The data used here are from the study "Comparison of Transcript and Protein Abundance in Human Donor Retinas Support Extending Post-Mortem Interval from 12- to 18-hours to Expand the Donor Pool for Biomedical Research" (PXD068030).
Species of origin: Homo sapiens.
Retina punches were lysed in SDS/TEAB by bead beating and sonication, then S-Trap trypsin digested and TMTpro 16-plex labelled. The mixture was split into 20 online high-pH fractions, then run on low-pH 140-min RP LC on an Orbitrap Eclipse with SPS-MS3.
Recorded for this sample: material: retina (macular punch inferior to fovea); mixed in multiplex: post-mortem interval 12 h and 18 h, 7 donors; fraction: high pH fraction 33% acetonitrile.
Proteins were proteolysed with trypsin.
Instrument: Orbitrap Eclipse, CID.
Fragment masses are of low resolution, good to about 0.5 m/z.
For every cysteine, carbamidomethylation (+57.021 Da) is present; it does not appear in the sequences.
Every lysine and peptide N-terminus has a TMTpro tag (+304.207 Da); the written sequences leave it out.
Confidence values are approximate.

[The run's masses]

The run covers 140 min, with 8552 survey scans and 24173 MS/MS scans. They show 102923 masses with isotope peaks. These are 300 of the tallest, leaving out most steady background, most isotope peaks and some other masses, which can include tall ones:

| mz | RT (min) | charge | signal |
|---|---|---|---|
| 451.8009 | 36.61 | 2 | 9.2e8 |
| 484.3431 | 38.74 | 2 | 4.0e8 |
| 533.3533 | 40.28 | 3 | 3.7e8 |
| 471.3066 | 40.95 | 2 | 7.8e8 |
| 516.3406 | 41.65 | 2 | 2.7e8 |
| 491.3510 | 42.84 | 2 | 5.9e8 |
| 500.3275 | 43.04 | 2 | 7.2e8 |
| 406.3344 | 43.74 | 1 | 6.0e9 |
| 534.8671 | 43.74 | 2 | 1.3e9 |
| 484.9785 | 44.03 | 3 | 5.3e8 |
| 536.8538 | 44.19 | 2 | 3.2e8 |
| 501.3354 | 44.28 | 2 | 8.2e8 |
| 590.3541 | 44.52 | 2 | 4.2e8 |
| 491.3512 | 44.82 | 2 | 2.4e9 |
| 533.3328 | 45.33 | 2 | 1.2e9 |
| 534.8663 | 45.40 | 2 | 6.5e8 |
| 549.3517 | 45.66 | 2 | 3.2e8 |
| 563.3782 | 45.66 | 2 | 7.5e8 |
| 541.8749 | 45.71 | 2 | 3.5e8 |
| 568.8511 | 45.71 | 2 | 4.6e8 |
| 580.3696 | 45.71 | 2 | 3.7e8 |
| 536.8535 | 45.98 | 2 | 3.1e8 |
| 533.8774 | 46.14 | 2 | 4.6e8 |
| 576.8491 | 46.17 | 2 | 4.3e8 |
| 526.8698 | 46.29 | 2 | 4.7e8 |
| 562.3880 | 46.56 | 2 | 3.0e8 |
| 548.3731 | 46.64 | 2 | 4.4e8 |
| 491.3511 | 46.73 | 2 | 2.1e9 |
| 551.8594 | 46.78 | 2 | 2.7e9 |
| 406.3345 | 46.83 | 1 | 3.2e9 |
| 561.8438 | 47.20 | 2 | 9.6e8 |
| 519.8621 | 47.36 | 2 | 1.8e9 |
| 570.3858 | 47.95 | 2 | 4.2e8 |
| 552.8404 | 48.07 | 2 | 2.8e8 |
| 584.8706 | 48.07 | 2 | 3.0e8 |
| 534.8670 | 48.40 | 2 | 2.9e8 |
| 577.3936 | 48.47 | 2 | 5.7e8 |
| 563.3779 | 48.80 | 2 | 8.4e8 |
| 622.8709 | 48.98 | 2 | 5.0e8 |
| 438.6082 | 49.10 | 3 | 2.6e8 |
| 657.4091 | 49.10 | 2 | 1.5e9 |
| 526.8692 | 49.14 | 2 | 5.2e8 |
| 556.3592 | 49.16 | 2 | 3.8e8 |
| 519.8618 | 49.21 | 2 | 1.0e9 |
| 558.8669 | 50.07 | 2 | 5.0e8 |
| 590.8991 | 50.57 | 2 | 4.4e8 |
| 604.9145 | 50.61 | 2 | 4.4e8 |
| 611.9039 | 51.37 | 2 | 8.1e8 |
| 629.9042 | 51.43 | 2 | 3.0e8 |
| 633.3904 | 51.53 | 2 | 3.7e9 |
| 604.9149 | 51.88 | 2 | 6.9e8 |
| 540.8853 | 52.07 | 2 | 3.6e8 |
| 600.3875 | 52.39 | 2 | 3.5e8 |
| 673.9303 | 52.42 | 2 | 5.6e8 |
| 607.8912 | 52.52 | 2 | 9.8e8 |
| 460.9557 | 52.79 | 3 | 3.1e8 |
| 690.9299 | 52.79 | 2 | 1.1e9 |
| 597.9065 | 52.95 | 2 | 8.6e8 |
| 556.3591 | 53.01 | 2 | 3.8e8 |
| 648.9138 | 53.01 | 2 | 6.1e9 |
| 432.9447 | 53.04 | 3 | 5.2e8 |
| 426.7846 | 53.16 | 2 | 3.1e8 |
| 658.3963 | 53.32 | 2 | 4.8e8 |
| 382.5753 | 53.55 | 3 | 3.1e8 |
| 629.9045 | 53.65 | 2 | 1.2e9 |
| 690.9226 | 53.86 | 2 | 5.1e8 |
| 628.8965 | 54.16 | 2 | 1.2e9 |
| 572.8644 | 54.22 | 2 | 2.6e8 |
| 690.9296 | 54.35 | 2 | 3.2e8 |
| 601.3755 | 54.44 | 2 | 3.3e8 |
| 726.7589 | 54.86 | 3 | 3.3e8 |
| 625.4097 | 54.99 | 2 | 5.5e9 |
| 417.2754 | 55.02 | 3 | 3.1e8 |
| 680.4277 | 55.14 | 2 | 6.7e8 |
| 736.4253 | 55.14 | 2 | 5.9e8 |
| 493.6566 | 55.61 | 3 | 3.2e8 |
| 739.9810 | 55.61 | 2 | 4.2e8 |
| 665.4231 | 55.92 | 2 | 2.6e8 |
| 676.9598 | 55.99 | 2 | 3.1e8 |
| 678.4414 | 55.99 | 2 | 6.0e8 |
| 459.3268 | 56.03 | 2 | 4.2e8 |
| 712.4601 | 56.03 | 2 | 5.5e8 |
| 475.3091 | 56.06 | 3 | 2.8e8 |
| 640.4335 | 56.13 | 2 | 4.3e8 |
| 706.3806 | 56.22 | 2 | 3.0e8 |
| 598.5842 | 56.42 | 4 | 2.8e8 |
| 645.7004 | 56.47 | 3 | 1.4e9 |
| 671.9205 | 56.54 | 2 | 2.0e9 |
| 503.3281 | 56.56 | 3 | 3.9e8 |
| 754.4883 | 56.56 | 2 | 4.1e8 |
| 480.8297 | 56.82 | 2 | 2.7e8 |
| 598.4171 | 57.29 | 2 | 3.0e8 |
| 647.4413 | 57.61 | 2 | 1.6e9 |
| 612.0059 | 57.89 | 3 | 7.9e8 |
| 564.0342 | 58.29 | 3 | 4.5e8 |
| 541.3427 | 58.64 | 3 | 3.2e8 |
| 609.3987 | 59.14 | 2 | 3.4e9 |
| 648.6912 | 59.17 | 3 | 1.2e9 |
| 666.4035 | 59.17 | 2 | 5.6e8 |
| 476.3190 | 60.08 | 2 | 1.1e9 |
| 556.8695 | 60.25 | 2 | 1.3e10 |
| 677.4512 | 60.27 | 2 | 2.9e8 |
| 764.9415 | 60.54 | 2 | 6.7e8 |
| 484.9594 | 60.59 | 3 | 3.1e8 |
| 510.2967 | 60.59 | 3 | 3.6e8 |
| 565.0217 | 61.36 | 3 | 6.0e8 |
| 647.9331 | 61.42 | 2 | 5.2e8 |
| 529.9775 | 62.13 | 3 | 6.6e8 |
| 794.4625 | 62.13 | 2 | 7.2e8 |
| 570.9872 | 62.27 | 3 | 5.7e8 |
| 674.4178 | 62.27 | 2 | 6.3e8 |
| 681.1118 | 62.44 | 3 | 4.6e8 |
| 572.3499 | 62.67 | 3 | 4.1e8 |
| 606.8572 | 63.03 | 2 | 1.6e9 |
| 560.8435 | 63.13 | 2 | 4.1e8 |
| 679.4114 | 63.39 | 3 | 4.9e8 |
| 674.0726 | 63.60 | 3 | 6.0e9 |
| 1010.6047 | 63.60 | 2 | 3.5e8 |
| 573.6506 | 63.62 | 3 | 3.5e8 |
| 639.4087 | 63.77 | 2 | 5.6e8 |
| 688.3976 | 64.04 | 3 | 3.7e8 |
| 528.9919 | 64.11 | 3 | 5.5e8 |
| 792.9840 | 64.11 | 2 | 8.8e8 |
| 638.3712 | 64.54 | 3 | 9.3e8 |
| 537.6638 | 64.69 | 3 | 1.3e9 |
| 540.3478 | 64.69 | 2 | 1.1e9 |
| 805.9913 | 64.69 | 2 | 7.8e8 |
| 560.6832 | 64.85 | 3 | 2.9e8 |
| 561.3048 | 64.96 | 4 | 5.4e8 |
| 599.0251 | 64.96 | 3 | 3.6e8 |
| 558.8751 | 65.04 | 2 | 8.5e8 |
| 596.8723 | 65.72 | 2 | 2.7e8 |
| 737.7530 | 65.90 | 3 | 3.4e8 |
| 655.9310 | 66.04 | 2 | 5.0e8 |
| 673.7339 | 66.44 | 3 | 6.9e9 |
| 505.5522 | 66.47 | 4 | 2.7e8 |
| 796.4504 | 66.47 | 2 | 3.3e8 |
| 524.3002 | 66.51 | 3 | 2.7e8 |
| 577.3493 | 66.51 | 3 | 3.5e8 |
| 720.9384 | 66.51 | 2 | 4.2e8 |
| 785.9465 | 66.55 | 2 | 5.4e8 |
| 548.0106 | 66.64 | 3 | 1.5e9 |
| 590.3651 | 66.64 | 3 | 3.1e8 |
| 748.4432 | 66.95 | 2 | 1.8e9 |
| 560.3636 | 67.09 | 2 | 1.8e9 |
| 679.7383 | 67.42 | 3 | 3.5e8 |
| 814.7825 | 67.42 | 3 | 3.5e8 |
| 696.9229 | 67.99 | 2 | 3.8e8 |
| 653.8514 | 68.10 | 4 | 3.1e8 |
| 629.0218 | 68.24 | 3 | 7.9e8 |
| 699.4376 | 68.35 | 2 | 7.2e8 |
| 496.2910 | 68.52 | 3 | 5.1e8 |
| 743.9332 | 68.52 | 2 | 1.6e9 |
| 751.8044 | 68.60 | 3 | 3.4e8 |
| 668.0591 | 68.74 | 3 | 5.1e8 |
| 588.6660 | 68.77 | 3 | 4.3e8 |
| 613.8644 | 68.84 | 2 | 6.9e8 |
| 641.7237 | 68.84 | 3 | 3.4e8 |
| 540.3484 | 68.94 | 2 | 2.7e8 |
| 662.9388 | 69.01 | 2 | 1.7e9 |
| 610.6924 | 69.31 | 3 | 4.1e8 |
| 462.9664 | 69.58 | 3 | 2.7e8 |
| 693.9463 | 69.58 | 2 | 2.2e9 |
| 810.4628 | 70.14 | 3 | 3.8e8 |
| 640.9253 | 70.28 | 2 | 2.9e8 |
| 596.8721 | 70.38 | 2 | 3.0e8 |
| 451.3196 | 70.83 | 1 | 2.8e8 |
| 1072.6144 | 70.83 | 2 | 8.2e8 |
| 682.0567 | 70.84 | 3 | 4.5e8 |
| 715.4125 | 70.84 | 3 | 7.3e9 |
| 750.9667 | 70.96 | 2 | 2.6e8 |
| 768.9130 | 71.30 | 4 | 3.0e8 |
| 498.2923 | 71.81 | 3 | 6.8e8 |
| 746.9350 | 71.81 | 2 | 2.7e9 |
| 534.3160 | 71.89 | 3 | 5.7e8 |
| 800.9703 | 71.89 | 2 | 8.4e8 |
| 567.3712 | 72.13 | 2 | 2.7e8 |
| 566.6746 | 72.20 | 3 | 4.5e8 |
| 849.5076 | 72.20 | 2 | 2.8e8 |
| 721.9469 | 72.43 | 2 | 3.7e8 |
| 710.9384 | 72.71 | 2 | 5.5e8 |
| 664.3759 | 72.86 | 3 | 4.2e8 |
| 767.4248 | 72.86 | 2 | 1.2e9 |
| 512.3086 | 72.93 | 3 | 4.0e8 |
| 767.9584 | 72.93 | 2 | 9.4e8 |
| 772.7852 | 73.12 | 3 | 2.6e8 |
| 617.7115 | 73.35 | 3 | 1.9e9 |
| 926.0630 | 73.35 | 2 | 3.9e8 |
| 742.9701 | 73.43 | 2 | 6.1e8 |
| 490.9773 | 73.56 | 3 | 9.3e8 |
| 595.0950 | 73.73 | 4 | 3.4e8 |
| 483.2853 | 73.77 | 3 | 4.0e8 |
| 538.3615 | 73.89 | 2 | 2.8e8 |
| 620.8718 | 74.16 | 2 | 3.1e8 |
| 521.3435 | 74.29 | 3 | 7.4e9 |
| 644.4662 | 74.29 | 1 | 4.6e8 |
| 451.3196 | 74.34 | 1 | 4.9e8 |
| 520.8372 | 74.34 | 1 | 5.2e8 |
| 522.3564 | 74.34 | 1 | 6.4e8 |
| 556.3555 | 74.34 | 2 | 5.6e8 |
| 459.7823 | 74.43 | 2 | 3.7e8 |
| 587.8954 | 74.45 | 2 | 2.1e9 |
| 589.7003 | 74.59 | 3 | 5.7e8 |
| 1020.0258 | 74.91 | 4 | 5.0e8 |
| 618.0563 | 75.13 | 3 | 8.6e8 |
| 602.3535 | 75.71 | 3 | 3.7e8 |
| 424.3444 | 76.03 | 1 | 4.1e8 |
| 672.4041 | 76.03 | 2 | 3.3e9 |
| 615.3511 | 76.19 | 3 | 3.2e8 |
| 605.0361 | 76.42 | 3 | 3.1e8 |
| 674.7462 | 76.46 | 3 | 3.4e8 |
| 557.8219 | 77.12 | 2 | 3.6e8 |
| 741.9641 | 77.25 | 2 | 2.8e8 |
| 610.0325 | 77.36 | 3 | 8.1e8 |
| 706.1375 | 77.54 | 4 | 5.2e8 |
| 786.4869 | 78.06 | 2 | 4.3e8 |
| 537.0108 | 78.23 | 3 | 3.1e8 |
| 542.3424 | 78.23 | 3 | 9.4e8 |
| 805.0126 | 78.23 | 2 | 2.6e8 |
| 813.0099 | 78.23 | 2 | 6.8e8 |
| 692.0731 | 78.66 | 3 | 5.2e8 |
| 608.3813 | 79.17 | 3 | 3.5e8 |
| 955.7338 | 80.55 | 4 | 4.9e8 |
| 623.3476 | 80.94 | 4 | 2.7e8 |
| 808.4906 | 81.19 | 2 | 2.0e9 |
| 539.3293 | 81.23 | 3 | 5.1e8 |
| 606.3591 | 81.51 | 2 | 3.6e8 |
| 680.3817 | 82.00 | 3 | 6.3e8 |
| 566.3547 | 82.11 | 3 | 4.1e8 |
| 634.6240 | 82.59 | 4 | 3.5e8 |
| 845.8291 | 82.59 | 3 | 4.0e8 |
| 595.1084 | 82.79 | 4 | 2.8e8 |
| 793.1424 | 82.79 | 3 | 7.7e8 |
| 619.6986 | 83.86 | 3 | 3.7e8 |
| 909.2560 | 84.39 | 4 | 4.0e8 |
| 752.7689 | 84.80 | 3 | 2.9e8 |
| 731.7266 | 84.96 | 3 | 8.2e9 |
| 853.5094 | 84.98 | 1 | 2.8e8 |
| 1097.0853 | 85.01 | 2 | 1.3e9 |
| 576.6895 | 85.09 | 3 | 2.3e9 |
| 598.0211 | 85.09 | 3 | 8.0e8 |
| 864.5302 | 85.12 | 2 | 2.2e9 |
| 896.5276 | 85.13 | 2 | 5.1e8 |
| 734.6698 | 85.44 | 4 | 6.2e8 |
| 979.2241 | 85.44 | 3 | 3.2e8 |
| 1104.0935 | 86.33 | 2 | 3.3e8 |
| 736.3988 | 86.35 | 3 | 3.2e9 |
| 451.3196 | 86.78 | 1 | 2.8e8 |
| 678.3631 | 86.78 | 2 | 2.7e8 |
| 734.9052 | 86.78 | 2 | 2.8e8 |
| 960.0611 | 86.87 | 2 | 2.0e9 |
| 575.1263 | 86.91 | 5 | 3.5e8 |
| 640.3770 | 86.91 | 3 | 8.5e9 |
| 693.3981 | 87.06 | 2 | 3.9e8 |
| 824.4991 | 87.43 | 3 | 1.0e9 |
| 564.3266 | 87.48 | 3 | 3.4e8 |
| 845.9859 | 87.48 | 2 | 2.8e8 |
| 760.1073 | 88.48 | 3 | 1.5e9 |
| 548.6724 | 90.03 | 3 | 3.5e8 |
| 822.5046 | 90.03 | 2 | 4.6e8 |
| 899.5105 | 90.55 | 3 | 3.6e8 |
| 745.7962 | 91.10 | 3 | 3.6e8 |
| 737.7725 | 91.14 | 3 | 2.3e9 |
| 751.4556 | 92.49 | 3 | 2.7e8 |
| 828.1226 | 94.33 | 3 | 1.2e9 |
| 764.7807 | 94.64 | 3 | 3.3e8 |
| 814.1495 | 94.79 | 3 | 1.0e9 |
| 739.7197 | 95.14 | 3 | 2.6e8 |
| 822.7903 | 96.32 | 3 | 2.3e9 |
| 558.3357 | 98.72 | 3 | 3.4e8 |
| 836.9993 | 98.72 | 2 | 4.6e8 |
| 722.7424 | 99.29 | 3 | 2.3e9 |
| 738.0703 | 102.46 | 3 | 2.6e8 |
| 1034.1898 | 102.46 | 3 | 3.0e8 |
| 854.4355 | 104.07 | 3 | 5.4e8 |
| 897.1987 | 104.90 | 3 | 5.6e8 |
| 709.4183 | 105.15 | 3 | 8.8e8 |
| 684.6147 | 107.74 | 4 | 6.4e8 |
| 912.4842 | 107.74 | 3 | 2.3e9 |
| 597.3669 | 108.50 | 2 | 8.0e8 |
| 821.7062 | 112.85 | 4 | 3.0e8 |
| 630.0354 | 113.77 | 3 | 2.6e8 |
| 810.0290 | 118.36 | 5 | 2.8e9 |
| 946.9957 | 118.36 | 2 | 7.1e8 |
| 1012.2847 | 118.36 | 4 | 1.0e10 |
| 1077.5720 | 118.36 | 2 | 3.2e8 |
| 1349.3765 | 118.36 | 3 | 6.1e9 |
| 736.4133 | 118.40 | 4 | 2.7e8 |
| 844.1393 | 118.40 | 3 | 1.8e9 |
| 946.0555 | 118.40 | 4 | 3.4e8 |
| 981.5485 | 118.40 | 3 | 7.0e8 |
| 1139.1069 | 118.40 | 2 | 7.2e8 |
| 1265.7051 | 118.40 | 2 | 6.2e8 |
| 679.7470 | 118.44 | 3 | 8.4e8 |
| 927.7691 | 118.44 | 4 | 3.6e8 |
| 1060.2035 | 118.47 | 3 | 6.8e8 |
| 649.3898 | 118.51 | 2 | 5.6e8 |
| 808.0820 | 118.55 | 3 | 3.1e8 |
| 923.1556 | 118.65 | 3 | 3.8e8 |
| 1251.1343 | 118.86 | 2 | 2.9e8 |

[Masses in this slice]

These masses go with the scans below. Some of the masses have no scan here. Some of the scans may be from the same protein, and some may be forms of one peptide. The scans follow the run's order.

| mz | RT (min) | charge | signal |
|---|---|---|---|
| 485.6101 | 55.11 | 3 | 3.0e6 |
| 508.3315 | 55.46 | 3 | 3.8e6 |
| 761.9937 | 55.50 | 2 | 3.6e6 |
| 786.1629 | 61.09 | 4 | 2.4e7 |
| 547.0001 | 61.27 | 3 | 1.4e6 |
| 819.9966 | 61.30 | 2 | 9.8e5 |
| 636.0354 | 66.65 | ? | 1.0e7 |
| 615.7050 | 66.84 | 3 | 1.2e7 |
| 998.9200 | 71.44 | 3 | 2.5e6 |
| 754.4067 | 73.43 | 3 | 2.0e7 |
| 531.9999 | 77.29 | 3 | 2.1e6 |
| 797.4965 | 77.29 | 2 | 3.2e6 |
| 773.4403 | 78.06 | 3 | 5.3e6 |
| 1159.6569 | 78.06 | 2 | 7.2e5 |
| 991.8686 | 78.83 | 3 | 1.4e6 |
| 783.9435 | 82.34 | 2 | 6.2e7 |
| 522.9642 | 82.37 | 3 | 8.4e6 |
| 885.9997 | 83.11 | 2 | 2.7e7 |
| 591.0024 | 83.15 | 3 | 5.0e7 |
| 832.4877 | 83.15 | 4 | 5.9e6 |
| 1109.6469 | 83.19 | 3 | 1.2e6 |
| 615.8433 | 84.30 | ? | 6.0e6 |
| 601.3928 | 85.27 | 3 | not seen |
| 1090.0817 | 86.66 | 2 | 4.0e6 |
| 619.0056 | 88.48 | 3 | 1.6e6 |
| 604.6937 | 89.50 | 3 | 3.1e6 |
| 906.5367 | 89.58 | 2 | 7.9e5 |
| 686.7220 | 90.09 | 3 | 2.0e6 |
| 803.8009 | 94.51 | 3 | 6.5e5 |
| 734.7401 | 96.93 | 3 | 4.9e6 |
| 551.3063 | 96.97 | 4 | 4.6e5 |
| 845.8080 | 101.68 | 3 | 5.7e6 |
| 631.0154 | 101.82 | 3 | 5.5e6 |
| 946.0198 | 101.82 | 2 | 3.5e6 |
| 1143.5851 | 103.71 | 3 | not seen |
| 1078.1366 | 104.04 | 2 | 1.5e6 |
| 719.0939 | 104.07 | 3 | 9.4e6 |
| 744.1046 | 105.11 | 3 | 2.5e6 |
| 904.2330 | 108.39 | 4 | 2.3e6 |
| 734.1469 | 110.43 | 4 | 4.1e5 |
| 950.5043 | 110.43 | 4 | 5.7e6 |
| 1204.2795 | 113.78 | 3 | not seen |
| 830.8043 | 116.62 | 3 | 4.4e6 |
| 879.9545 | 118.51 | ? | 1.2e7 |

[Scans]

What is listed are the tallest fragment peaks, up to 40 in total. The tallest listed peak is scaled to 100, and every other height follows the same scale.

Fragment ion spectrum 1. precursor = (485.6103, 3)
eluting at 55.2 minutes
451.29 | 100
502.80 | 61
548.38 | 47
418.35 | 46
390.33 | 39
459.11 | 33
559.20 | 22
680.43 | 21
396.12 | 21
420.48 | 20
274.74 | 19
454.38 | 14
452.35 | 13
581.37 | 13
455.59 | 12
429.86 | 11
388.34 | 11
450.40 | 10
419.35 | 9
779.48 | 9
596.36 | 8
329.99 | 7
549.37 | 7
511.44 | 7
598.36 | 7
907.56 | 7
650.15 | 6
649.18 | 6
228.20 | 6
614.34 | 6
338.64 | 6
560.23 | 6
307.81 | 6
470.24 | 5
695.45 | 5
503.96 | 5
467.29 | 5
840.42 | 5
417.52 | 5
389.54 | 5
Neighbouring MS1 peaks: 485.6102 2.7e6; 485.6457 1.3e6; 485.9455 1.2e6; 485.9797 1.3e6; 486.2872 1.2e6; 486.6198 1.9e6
Candidate sequences:
- LCVDDPK - fairly high, 90%
Matched peaks:
274.74: y2++
418.35: b1
419.35: b1 13C
451.29: y1
452.35: y1 13C
454.38: b5++
502.80: b6++
548.38: y2
549.37: y2 13C
907.56: b5

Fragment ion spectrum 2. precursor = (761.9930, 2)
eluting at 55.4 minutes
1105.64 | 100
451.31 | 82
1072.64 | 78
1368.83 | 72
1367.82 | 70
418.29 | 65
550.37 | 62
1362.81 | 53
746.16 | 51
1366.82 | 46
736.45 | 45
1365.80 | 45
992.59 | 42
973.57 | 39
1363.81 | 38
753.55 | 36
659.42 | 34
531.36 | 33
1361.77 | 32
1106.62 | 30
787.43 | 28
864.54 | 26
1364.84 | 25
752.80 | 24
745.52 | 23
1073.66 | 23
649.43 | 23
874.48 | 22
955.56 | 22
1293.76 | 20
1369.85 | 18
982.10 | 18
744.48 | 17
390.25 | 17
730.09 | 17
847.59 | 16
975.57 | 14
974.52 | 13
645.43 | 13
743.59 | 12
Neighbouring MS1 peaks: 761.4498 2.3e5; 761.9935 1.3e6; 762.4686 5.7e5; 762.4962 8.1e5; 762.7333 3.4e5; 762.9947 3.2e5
Candidate sequences:
- ILQQSVVK - high, 99%
Matched peaks:
390.25: a1
418.29: b1
451.31: y1
531.36: b2
550.37: y2
649.43: y3
659.42: b3
736.45: y4
752.80: p-H2O++
787.43: b4
847.59: y5-NH3
864.54: y5
874.48: b5
955.56: b6-H2O
973.57: b6
974.52: b6 13C
975.57: y6-NH3
992.59: y6
1072.64: b7
1073.66: b7 13C
1105.64: y7
1106.62: y7 13C

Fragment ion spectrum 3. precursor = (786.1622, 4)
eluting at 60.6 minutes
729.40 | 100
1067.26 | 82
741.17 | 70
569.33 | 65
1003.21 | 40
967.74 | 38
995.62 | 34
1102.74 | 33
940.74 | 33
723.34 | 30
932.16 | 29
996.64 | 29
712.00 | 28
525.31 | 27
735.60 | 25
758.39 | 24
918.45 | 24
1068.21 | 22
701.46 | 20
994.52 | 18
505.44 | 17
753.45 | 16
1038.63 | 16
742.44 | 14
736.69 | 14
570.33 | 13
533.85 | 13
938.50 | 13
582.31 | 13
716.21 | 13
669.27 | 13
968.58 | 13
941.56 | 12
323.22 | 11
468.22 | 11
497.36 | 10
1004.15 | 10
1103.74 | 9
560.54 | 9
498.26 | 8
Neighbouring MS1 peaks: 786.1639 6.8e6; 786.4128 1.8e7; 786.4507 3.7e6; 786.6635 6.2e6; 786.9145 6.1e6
Candidate sequences: no peptide assigned

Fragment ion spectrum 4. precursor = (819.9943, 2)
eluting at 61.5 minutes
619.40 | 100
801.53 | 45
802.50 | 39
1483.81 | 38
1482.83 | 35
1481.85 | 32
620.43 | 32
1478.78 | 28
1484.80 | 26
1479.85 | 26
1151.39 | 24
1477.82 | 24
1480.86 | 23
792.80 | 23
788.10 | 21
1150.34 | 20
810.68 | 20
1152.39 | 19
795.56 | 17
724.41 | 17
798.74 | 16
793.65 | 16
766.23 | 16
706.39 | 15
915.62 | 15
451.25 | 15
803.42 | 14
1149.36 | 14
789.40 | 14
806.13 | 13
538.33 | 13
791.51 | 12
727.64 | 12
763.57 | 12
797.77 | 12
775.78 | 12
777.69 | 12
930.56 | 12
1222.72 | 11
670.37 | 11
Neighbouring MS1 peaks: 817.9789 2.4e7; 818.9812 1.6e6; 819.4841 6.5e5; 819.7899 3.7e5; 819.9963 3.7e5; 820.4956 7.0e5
Candidate sequences:
- LQQQLWSK - fairly high, 90%
Matched peaks:
451.25: y1
538.33: y2
706.39: y3-H2O
724.41: y3
915.62: b5

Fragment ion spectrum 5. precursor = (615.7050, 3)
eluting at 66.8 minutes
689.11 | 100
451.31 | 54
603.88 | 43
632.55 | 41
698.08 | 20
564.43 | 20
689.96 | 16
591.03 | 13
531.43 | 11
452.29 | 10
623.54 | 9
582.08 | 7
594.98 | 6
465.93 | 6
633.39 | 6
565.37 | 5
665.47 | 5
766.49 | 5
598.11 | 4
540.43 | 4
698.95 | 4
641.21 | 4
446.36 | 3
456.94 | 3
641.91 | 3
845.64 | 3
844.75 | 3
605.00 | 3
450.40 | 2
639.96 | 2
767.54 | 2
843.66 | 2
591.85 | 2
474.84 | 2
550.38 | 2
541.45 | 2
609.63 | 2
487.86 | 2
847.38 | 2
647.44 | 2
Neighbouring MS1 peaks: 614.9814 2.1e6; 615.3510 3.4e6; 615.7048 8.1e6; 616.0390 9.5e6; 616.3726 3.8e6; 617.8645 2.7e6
Candidate sequences:
- QTVITTMTTLK - high, 99%
Matched peaks:
451.31: y1
452.29: y1 13C
531.43: b7-H2O++
540.43: b7++
564.43: y2
565.37: y2 13C
591.03: b8++
632.55: b9-H2O++
665.47: y3
689.11: b10-H2O++
698.08: b10++ or y10-H2O++
766.49: y4
767.54: y4 13C

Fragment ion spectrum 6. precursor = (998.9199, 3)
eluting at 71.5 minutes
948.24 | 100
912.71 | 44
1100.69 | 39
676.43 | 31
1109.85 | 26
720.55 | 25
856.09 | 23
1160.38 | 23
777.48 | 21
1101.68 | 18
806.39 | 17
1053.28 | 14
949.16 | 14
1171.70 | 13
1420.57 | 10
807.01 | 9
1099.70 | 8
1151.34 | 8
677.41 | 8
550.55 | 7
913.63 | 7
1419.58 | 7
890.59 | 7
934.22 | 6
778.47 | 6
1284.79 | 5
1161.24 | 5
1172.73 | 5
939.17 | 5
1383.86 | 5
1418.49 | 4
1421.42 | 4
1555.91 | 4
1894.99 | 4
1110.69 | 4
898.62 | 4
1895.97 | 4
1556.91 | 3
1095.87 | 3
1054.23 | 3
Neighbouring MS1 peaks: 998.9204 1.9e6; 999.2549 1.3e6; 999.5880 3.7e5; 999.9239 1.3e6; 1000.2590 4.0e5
Candidate sequences:
- NFTKPQDGDVIAPLITPQK - high, 99%
Matched peaks:
550.55: b4++
676.43: y3
677.41: y3 13C
720.55: b7++
777.48: y4
806.39: b9++
856.09: b10++
890.59: y5
912.71: b11++
939.17: b12-H2O++
948.24: b12++
1053.28: b14++
1099.70: b4
1100.69: y7
1101.68: y7 13C
1109.85: b15++
1151.34: b16-H2O++
1160.38: b16++
1171.70: y8
1172.73: y8 13C
1284.79: y9
1383.86: y10
1555.91: y12
1556.91: y12 13C
1894.99: b12

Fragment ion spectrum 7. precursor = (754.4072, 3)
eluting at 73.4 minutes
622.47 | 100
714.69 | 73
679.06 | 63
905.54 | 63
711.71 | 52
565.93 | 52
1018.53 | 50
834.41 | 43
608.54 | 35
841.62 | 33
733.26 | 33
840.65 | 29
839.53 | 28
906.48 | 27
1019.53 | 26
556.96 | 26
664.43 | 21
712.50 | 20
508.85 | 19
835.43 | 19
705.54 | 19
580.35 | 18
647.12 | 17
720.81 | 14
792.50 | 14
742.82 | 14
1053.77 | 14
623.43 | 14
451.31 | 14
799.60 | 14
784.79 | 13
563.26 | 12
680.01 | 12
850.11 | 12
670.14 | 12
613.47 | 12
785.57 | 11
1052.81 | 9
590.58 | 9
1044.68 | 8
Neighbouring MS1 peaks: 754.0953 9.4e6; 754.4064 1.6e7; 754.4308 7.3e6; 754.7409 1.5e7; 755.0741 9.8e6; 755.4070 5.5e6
Candidate sequences:
- GVMISHSNIIAGITGMAER - high, 99%
Matched peaks:
508.85: b7++
563.26: y5
565.93: b8++
613.47: b9-H2O++
622.47: b9++
664.43: y6
670.14: b10-H2O++
679.06: b10++
705.54: b4
714.69: b11++
792.50: b5
799.60: b13++
834.41: y8
850.11: b14++
905.54: y9
906.48: y9 13C
1018.53: y10
1019.53: y10 13C

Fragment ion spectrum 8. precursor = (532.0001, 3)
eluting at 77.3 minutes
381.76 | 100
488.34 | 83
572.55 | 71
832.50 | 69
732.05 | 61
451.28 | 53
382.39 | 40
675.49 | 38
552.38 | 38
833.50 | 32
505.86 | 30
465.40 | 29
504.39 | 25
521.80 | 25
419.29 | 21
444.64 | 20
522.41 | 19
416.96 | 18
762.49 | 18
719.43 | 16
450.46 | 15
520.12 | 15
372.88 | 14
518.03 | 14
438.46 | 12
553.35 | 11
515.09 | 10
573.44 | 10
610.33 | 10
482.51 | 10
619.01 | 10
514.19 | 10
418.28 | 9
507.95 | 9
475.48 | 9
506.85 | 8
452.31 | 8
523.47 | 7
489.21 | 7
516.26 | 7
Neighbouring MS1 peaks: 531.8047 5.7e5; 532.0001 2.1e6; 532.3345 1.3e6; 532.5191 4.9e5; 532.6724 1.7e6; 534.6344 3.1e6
Candidate sequences:
- WVELPITK - high, 98%
Matched peaks:
381.76: y4++
416.96: b4++
438.46: y5++
451.28: y1
452.31: y1 13C
465.40: b5++
521.80: b6++
552.38: y2
553.35: y2 13C
572.55: b7++
719.43: b3
762.49: y4
832.50: b4
833.50: b4 13C

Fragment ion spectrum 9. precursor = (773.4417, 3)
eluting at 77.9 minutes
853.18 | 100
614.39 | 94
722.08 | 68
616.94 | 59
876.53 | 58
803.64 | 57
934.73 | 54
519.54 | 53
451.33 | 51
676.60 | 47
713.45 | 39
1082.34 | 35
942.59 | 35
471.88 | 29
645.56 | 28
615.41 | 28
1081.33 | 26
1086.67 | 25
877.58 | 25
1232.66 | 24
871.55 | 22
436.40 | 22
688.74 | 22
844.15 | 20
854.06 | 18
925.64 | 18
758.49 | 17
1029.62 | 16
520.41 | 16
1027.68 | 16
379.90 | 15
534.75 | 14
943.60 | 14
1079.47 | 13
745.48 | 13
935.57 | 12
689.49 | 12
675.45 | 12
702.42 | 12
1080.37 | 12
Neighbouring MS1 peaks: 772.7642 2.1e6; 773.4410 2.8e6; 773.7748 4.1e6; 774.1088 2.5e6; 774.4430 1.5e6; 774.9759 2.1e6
Candidate sequences:
- TPALALASGPCVYVYK - high, 99%
Matched peaks:
379.90: b5++
436.40: b6++
451.33: y1
471.88: b7++
534.75: b9-H2O++
614.39: y2
615.41: y2 13C
616.94: y7++
645.56: y8++
688.74: y9++
713.45: y3
722.08: b12++
758.49: b5
803.64: b13++
844.15: b14-H2O++
853.18: b14++
871.55: b6
876.53: y4
877.58: y4 13C
925.64: b15-H2O++
934.73: b15++
942.59: b7
943.60: b7 13C
1029.62: b8
1086.67: b9
1232.66: y7

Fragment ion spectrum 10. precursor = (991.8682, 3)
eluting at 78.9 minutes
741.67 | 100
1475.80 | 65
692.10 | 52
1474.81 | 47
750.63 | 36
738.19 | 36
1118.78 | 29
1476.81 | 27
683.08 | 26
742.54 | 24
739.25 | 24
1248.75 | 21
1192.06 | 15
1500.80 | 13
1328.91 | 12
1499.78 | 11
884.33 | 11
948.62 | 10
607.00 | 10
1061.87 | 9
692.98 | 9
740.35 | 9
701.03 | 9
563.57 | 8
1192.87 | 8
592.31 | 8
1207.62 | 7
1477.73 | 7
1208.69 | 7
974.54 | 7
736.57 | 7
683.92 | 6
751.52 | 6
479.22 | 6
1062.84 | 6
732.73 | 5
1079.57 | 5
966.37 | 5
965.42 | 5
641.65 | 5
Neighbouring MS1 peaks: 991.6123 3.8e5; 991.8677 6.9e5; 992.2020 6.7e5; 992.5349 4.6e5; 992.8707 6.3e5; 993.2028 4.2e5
Candidate sequences:
- HLVTGQNASSTVPAVQNLLFLCGSR - fairly high, 90%
Matched peaks:
479.22: y4
563.57: b8++
592.31: y5
607.00: b9++
701.03: b11++
738.19: y13++
741.67: b12-H2O++
750.63: b12++
884.33: b15++
965.42: y8
1061.87: b18++
1079.57: y9
1192.06: b20++
1207.62: y10
1208.69: y10 13C
1474.81: y13
1499.78: b12
1500.80: b12 13C

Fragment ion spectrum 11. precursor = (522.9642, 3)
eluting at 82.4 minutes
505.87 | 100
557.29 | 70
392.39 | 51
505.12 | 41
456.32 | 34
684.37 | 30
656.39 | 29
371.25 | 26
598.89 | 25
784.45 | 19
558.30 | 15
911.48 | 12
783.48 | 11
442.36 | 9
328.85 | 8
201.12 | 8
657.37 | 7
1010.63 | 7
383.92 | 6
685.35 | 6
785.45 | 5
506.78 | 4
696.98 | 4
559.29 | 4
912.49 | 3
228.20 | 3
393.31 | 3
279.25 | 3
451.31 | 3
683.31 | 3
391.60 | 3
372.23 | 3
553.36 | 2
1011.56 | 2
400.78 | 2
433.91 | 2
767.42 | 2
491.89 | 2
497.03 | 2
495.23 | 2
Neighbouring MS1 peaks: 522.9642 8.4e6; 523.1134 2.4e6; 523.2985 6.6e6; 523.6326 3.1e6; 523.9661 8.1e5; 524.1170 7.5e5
Candidate sequences:
- FTMVQVWPVR - high, 99%
Matched peaks:
279.25: y4++
328.85: y5++
371.25: y3
372.23: y3 13C
392.39: b4++ or y6++
442.36: y7++
456.32: b5++
505.87: b6++
553.36: b2
557.29: y4
598.89: b7++
656.39: y5 or a3
684.37: b3
685.35: b3 13C
696.98: b9++
783.48: b4
784.45: y6
785.45: y6 13C
911.48: b5
912.49: b5 13C
1010.63: b6
1011.56: b6 13C

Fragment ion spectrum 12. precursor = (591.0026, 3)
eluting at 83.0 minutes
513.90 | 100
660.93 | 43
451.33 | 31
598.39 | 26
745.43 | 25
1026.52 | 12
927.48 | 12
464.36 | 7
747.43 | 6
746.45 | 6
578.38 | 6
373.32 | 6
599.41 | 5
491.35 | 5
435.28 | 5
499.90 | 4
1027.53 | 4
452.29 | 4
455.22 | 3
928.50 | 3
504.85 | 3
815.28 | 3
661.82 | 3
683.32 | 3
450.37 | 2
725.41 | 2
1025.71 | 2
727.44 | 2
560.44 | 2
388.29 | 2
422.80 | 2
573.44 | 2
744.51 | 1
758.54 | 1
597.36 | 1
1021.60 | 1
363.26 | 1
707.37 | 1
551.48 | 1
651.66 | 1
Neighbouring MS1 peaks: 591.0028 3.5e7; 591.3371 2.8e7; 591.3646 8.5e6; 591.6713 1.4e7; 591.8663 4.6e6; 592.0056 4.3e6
Candidate sequences:
- SVSFSDVFFK - high, 99%
Matched peaks:
373.32: y3++
451.33: y1
452.29: y1 13C
455.22: b6-H2O++
464.36: b6++
491.35: b2
504.85: b7-H2O++
513.90: b7++
578.38: b3
598.39: y2
599.41: y2 13C
660.93: b9++
745.43: y3
746.45: y3 13C
927.48: b6
928.50: b6 13C
1026.52: b7
1027.53: b7 13C

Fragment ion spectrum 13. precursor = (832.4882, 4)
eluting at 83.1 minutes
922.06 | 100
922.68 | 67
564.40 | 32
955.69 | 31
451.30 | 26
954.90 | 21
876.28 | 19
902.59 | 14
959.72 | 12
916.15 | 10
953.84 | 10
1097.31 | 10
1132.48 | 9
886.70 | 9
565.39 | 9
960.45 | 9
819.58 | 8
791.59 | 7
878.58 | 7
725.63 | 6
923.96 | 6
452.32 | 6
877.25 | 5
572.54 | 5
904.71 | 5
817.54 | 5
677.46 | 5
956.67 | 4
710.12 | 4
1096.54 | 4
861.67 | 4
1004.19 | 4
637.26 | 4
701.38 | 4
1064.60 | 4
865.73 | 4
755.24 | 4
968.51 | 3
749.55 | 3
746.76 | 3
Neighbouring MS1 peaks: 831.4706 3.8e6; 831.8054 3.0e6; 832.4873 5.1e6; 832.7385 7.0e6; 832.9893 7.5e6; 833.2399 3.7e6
Candidate sequences:
- EVANAVVRPLGQVLGTPSVAGSENLLK - fairly high, 90%
Matched peaks:
451.30: y1
452.32: y1 13C
564.40: y2
565.39: y2 13C
572.54: b8++
701.38: b4-NH3
710.12: y11++
791.59: y4
819.58: b13++
876.28: b14++
902.59: y5-H2O
904.71: b15++
954.90: b16++
1064.60: y7
1096.54: b19++
1132.48: b20++

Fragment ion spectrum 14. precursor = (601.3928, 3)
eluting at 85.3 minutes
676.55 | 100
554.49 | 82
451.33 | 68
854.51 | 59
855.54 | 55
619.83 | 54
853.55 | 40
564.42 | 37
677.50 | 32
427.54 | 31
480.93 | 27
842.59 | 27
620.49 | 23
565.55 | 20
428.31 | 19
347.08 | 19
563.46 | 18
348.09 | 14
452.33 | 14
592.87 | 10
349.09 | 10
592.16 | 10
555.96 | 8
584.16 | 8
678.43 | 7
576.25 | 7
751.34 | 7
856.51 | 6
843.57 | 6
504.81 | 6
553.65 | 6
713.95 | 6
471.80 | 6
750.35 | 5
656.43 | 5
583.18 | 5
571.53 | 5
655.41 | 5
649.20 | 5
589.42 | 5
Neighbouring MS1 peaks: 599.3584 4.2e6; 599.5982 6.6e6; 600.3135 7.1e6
Candidate sequences:
- LPVEVPSVILK - fairly high, 90%
Matched peaks:
451.33: y1
452.33: y1 13C
480.93: y6++
504.81: b7-H2O++
554.49: b8-H2O++
563.46: b8++
564.42: y2
619.83: b9++
676.55: b10++
842.59: b5
843.57: b5 13C

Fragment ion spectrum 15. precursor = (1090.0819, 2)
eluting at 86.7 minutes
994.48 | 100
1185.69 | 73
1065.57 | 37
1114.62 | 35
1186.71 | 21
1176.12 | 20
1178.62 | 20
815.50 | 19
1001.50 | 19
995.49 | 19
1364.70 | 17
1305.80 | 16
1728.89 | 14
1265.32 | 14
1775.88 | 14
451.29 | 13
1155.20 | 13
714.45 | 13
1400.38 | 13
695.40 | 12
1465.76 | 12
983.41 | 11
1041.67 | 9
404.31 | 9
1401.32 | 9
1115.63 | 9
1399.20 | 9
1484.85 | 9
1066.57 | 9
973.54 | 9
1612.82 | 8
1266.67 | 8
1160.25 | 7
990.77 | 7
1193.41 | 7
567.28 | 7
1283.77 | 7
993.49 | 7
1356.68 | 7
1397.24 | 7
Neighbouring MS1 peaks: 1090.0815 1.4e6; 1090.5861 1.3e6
Candidate sequences:
- VYFTWLAPSDEDK - high, 99%
Matched peaks:
404.31: b1
451.29: y1
567.28: b2
695.40: y3
714.45: b3
815.50: b4
973.54: a5
983.41: b5-H2O
994.48: y6
995.49: y6 13C
1001.50: b5
1065.57: y7
1066.57: y7 13C
1114.62: b6
1115.63: b6 13C
1178.62: y8
1185.69: b7
1186.71: b7 13C
1364.70: y9
1465.76: y10
1484.85: b10
1612.82: y11
1728.89: b12
1775.88: y12

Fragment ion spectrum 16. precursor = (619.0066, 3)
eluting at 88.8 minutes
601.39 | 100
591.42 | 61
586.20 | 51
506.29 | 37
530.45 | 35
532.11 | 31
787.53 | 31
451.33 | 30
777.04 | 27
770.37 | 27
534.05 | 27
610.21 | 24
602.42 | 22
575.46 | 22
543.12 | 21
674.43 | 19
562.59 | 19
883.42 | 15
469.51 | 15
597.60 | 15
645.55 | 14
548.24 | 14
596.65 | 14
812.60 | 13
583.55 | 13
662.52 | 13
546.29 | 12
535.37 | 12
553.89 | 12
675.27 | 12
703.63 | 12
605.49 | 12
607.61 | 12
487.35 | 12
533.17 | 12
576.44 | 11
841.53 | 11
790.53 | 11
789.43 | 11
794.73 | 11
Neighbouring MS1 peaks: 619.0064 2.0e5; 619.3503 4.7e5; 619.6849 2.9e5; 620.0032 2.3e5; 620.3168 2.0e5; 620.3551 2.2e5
Candidate sequences:
- IATSLFESGINWGR - fairly high, 90%
Matched peaks:
532.11: y4
534.05: b7++
662.52: b10++
789.43: y7
790.53: b5
812.60: b12++

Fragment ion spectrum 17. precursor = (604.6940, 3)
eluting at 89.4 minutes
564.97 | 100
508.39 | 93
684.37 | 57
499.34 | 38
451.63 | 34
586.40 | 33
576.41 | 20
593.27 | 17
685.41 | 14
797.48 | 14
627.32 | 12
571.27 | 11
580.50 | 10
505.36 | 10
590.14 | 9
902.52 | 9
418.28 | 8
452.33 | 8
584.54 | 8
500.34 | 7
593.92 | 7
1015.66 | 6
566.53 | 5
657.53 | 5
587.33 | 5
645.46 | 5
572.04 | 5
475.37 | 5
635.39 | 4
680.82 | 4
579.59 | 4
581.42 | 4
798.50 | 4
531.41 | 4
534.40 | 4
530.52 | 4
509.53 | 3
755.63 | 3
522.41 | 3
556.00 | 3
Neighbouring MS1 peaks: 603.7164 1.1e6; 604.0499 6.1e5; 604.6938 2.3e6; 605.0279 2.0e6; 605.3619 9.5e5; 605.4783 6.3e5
Candidate sequences:
- NILQELLGQPVQR - high, 99%
Matched peaks:
499.34: y4
500.34: y4 13C
508.39: b6++
556.00: b7-H2O++
564.97: b7++
584.54: y10++ or b8-H2O++
593.27: b8++
627.32: y5
645.46: b3
657.53: b9++
684.37: y6
685.41: y6 13C
797.48: y7
798.50: y7 13C
902.52: b5
1015.66: b6

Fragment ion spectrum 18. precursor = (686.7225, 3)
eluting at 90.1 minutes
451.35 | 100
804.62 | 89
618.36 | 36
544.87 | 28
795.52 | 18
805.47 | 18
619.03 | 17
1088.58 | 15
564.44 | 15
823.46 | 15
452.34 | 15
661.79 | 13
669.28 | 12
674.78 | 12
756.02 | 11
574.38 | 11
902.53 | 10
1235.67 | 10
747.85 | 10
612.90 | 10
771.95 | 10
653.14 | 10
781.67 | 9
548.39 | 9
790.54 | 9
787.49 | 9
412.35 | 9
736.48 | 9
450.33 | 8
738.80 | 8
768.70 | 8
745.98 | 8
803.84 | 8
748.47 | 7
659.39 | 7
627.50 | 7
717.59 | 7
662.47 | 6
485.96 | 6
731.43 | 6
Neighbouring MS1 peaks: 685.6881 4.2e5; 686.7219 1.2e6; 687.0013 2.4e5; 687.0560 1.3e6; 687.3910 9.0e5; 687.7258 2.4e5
Candidate sequences:
- IQIQDWFSN[Deamidated]GIK - fairly high, 95%
Matched peaks:
412.35: y5++
451.35: y1
452.34: y1 13C
485.96: y6++
544.87: b6++
564.44: y2
618.36: b7++
627.50: y8-H2O++
653.14: b8-H2O++
659.39: b3
661.79: b8++
736.48: y4
738.80: b10-H2O++
747.85: b10++ or y10-H2O++
787.49: b4
795.52: b11-H2O++
804.62: b11++
823.46: y5
902.53: b5
1088.58: b6
1235.67: b7

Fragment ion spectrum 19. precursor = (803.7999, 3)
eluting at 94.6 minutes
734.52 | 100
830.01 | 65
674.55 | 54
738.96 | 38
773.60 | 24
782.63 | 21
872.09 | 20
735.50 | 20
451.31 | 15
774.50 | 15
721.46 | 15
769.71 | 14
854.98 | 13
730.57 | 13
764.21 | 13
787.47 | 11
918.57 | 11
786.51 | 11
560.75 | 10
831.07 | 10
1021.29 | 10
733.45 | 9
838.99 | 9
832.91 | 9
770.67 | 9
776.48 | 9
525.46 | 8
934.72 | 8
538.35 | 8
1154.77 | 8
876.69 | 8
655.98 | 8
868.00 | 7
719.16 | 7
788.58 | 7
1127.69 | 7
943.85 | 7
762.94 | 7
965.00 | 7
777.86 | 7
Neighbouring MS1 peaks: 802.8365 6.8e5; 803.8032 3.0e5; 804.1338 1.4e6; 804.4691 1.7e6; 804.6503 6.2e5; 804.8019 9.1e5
Candidate sequences: no reliable match

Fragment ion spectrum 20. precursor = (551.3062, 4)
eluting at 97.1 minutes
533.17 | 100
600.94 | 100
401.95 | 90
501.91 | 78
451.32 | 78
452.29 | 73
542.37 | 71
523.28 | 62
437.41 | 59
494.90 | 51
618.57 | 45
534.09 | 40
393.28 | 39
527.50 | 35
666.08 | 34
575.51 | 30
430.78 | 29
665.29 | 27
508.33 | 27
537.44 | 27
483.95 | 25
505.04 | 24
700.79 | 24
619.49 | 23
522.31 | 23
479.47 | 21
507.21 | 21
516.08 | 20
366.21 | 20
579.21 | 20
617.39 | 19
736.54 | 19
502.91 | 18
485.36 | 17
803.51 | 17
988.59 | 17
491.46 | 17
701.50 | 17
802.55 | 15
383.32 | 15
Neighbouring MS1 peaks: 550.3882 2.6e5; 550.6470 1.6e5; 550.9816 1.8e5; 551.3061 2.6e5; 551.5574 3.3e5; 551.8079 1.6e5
Candidate sequences:
- LEALAAEFSSNWQK - high, 99%
Matched peaks:
383.32: y3++
451.32: y1
483.95: y5++
501.91: b7++
527.50: y6++
575.51: b8++
579.21: y2
600.94: y7++
618.57: b3 or b9++
665.29: y8++
700.79: y9++
736.54: y10++
802.55: b5
803.51: b12-H2O++

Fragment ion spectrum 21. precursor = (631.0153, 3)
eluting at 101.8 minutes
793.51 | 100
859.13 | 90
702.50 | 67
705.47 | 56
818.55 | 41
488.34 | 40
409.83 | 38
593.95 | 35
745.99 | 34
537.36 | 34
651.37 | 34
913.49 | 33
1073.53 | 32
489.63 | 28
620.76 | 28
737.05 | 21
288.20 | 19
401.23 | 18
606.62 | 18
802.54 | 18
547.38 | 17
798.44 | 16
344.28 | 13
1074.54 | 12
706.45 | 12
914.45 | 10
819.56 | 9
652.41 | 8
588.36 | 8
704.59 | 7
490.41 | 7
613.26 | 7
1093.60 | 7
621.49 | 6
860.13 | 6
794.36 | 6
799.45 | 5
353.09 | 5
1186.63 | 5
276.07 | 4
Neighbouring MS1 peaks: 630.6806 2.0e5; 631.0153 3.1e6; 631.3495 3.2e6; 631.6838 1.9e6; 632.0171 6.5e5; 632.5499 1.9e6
Candidate sequences:
- SITVICDFYSLIR - high, 99%
Matched peaks:
288.20: y2
401.23: y3
409.83: b5++
488.34: y4
489.63: b6++
537.36: y8++
547.38: b7++
588.36: b3-H2O
593.95: y9++
620.76: b8++
651.37: y5
652.41: y5 13C
702.50: b9++
705.47: b4
706.45: b4 13C
737.05: b10-H2O++
745.99: b10++
793.51: b11-H2O++
798.44: y6
799.45: y6 13C
802.54: b11++
818.55: b5
819.56: b5 13C
859.13: b12++
913.49: y7
914.45: y7 13C
1073.53: y8
1074.54: y8 13C
1093.60: b7
1186.63: y9

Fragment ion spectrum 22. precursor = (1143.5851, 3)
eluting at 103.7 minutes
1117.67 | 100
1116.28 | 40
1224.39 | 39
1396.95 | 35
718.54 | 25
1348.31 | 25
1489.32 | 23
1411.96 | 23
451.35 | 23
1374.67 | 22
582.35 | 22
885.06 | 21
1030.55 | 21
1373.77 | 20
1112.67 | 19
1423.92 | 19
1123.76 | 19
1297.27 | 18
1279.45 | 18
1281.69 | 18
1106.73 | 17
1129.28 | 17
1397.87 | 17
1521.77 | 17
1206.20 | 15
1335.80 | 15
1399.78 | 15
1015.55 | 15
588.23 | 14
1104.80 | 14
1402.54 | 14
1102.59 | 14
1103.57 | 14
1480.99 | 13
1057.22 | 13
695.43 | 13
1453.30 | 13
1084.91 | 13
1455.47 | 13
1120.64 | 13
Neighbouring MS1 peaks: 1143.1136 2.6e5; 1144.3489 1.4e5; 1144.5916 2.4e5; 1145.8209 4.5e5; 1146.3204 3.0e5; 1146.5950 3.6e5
Candidate sequences:
- LVTSPCCIVTSTYGWTAN[Deamidated]MERIMK picked at isotope +1 - low, 55%
- none of these - low, 45%
Matched peaks:
451.35: y1
582.35: y2
695.43: y3
718.54: b10++
885.06: b13-H2O++
1015.55: b15++
1057.22: b16-H2O++
1224.39: b19++
1396.95: y21-H2O++
1423.92: b22++
1489.32: b23++

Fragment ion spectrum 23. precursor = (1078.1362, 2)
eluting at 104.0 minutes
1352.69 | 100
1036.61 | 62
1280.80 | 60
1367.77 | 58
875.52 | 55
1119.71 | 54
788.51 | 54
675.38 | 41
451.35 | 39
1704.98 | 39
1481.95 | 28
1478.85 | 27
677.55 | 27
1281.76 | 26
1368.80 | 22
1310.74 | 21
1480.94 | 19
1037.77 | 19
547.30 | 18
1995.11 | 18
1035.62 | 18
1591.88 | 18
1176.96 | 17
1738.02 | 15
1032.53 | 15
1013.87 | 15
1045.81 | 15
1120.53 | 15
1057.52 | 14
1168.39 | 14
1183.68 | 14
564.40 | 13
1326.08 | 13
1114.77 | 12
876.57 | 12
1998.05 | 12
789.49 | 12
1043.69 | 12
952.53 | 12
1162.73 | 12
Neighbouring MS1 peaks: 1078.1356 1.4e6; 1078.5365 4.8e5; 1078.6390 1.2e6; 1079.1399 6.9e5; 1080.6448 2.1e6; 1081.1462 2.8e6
Candidate sequences:
- LEQISPFPFDLIK - high, 99%
Matched peaks:
451.35: y1
547.30: b2
564.40: y2
675.38: b3
677.55: y3
788.51: b4
789.49: b4 13C
875.52: b5
876.57: b5 13C
1036.61: y6
1037.77: y6 13C
1119.71: b7
1120.53: b7 13C
1183.68: y7
1280.80: y8
1281.76: y8 13C
1367.77: y9
1368.80: y9 13C
1478.85: b10
1480.94: y10
1591.88: b11
1704.98: b12
1738.02: y12

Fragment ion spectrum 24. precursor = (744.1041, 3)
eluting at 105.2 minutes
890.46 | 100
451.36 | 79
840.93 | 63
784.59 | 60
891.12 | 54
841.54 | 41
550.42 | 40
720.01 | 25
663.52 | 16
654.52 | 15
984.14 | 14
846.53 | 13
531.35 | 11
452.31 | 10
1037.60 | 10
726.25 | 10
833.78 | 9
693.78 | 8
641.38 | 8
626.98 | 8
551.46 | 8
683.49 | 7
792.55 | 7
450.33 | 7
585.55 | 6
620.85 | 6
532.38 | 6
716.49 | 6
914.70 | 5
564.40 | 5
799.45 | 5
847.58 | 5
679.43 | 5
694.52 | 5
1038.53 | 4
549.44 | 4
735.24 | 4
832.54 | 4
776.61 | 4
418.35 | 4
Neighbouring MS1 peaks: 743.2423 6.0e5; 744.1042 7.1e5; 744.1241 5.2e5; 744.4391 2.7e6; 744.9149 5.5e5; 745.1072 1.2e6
Candidate sequences:
- NLPTIFVYLEGDIK - fairly high, 90%
Matched peaks:
451.36: y1
452.31: y1 13C
564.40: y2
620.85: y8++
626.98: b8++
679.43: y3
683.49: b9++
694.52: y9++
776.61: b11++
833.78: b12++
890.46: b13++

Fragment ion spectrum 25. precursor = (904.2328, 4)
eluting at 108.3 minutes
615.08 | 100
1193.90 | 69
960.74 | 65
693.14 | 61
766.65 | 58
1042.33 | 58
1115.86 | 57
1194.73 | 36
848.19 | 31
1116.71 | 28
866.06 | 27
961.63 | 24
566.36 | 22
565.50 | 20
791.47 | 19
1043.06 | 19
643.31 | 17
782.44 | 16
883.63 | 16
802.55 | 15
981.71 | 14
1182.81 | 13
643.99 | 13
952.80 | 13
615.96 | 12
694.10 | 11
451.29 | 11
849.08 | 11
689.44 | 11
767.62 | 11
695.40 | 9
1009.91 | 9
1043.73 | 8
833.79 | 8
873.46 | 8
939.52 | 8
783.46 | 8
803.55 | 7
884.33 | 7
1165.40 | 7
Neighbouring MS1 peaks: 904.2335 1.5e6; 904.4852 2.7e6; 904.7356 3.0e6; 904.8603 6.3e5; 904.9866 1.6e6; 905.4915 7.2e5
Candidate sequences:
- DVGILVNNVGVFYPYPQYFTQLSEDK - fairly high, 90%
Matched peaks:
451.29: y1
565.50: b8++
566.36: y2
615.08: b9++
689.44: b4
693.14: b11++
695.40: y3
766.65: b12++
782.44: y4
783.46: y4 13C
802.55: b5
803.55: b5 13C
848.19: b13++
873.46: a6
883.63: b6-H2O
960.74: y13++
1042.33: y14++
1115.86: y15++
1165.40: y16++
1193.90: y17++

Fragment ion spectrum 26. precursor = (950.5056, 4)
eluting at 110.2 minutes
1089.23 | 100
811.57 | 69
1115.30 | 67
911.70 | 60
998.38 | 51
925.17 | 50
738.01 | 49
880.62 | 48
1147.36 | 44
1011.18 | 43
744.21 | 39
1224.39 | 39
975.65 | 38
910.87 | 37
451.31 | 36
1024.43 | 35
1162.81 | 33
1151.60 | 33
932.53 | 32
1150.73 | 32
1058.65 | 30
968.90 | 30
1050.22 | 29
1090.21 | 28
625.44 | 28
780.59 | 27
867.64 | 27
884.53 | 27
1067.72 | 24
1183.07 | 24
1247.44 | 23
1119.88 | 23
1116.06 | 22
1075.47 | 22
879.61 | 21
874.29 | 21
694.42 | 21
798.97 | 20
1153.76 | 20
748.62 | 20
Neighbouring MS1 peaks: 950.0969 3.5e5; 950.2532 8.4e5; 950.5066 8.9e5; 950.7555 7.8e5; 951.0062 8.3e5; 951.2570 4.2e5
Candidate sequences:
- LLGIHCQNAALTEMCLVAFGNLAELESSK picked at isotope +1 - fairly high, 90%
Matched peaks:
451.31: y1
625.44: y3
748.62: b11++
798.97: b12++
867.64: y5
998.38: b6
1067.72: y7
1115.30: b17++
1150.73: b18++
1224.39: b19++

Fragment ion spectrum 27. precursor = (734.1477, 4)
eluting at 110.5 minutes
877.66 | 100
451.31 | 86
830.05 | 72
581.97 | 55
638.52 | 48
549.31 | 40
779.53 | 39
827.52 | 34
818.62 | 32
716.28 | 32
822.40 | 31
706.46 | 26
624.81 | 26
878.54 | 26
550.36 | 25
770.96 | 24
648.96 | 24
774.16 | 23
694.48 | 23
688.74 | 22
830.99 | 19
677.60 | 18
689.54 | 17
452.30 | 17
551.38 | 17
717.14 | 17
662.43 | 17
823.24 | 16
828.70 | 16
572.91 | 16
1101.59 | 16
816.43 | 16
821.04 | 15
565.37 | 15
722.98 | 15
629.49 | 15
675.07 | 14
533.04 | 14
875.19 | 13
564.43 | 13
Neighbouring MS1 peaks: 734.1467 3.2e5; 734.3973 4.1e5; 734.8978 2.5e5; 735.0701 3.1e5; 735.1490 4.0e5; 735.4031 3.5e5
Candidate sequences:
- WTMEVICYGLTLPLDGETVK - fairly high, 90%
Matched peaks:
451.31: y1
452.30: y1 13C
564.43: a2
581.97: y8++
638.52: y9++
774.16: y12++
779.53: b10++
821.04: b11-H2O++
830.05: b11++
877.66: b12-H2O++

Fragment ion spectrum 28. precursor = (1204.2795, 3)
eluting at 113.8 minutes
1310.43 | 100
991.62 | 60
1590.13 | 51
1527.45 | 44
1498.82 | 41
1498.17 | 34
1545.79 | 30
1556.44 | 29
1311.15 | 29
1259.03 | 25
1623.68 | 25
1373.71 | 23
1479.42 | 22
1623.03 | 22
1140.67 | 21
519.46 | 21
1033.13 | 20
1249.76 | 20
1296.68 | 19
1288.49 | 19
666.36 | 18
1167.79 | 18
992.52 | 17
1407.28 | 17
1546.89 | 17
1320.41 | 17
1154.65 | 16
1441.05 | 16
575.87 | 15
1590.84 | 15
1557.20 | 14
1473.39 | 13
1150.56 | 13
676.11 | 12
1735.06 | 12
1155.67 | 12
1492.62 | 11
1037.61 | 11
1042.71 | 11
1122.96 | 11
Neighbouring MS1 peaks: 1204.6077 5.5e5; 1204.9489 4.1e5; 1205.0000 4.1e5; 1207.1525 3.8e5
Candidate sequences:
- LLFSAESFCWPEWGLAEQYPEVGTGK picked at isotope +1 - low, 60%
- none of these - low, 40%
Matched peaks:
666.36: y4
991.62: y7
992.52: y7 13C
1033.13: y16++
1154.65: y8
1155.67: y8 13C
1310.43: b19++
1545.79: b10
1546.89: b10 13C

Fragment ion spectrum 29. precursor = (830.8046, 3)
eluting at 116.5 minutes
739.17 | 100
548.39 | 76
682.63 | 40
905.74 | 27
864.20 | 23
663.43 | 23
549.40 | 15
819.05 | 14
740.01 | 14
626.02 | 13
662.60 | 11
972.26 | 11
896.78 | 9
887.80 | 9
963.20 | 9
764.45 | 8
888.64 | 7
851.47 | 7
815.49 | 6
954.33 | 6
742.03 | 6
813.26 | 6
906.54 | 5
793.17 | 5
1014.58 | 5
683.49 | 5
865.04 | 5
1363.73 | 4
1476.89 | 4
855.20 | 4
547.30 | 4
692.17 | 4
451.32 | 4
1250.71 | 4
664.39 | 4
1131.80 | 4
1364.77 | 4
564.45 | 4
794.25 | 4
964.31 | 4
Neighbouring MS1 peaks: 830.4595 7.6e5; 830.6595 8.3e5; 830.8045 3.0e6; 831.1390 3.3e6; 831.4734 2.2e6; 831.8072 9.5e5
Candidate sequences:
- LTDNIFLEILYSTDPK - high, 99%
Matched peaks:
451.32: y1
548.39: y2
549.40: y2 13C
564.45: y7++
626.02: b8++
663.43: y3
664.39: y3 13C
682.63: b9++
739.17: b10++
742.03: y10++
764.45: y4
815.49: y11++
851.47: y5
855.20: b12-H2O++
864.20: b12++
905.74: b13-H2O++
963.20: b14-H2O++
972.26: b14++
1014.58: y6
1250.71: b8
1363.73: b9
1364.77: b9 13C
1476.89: b10

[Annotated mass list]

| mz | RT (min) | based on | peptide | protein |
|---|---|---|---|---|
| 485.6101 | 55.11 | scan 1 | LCVDDPK | PLXNA1 |
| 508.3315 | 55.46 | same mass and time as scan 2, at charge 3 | ILQQSVVK | PDCL3 |
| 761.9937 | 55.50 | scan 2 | ILQQSVVK | PDCL3 |
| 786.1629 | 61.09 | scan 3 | unassigned | - |
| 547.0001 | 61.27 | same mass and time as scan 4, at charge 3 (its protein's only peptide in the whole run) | LQQQLWSK | DHRSX (rests on one peptide) |
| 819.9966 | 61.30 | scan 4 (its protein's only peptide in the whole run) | LQQQLWSK | DHRSX (rests on one peptide) |
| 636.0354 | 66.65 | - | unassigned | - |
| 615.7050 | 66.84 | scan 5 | QTVITTMTTLK | BBS1 |
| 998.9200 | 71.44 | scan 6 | NFTKPQDGDVIAPLITPQK | SAMHD1 |
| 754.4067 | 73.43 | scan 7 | GVMISHSNIIAGITGMAER | ACSL3 |
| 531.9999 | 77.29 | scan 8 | WVELPITK | MYCBP2 |
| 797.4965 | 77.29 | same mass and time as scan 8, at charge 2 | WVELPITK | MYCBP2 |
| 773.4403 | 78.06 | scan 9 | TPALALASGPCVYVYK | BBS1 |
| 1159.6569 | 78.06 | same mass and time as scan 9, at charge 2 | TPALALASGPCVYVYK | BBS1 |
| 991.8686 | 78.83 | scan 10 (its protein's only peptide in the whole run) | HLVTGQNASSTVPAVQNLLFLCGSR | GATD1 (rests on one peptide) |
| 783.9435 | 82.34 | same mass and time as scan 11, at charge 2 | FTMVQVWPVR | ATP6V1A |
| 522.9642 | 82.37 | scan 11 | FTMVQVWPVR | ATP6V1A |
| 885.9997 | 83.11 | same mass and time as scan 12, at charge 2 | SVSFSDVFFK | NDUFB3 |
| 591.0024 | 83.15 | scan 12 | SVSFSDVFFK | NDUFB3 |
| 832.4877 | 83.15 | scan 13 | EVANAVVRPLGQVLGTPSVAGSENLLK | RALGAPB |
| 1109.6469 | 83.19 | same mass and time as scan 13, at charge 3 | EVANAVVRPLGQVLGTPSVAGSENLLK | RALGAPB |
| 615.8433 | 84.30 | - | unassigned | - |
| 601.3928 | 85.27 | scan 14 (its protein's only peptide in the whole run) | LPVEVPSVILK | FAM120C (rests on one peptide) |
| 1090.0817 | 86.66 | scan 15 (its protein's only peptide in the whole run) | VYFTWLAPSDEDK | B3GLCT (rests on one peptide) |
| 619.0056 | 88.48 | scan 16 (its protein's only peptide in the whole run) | IATSLFESGINWGR | BAK1 (rests on one peptide) |
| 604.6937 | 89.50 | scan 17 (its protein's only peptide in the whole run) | NILQELLGQPVQR | EIF4ENIF1 (rests on one peptide) |
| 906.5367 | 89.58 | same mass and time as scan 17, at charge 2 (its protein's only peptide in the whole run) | NILQELLGQPVQR | EIF4ENIF1 (rests on one peptide) |
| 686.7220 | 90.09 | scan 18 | IQIQDWFSN[Deamidated]GIK | MYCBP2 |
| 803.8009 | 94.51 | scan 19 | unassigned | - |
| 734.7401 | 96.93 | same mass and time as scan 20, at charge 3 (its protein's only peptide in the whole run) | LEALAAEFSSNWQK | SUN2 (rests on one peptide) |
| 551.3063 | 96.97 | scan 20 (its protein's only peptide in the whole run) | LEALAAEFSSNWQK | SUN2 (rests on one peptide) |
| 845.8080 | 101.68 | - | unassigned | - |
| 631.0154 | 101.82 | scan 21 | SITVICDFYSLIR | HSDL1 |
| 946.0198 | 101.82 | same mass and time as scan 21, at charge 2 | SITVICDFYSLIR | HSDL1 |
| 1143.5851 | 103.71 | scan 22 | LVTSPCCIVTSTYGWTAN[Deamidated]MERIMK picked at isotope +1 (uncertain) | HSP90AA1, if the peptide is right |
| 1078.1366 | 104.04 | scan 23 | LEQISPFPFDLIK | OGDHL |
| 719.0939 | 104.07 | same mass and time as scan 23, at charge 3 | LEQISPFPFDLIK | OGDHL |
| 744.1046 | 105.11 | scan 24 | NLPTIFVYLEGDIK | PDCL3 |
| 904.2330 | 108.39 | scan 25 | DVGILVNNVGVFYPYPQYFTQLSEDK | HSDL1 |
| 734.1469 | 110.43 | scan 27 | WTMEVICYGLTLPLDGETVK | RALGAPB |
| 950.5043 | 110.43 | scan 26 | LLGIHCQNAALTEMCLVAFGNLAELESSK picked at isotope +1 | RAP1GDS1 |
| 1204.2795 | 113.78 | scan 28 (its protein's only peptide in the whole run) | LLFSAESFCWPEWGLAEQYPEVGTGK picked at isotope +1 (uncertain) | PLOD3, if the peptide is right (rests on one peptide) |
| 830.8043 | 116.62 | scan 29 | LTDNIFLEILYSTDPK | SAMHD1 |
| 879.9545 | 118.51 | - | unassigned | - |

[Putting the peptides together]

- Scans 2 and 24: 2 peptides of Phosducin-like protein 3 (PDCL3, Q9H2J4). These scans cover residues 39-46 and 162-175 of its 239 residues.
- Scans 5 and 9: 2 peptides of BBSome complex member BBS1 (BBS1, Q8NFJ9). These scans cover residues 101-116 and 197-207 of its 593 residues.
- Scans 6 and 29: 2 peptides of Deoxynucleoside triphosphate triphosphohydrolase SAMHD1 (SAMHD1, Q9Y3Z3). These scans cover residues 422-437 and 577-595 of its 626 residues.
- Scans 8 and 18: 2 peptides of E3 ubiquitin-protein ligase MYCBP2 (MYCBP2, O75592). These scans cover residues 335-346 and 571-578 of its 4678 residues.
- Scans 13 and 27: 2 peptides of Ral GTPase-activating protein subunit beta (RALGAPB, Q86X10). These scans cover residues 32-58 and 65-84 of its 1494 residues.
- Scans 21 and 25: 2 peptides of Inactive hydroxysteroid dehydrogenase-like protein 1 (HSDL1, Q3SXM5). These scans cover residues 37-49 and 144-169 of its 330 residues.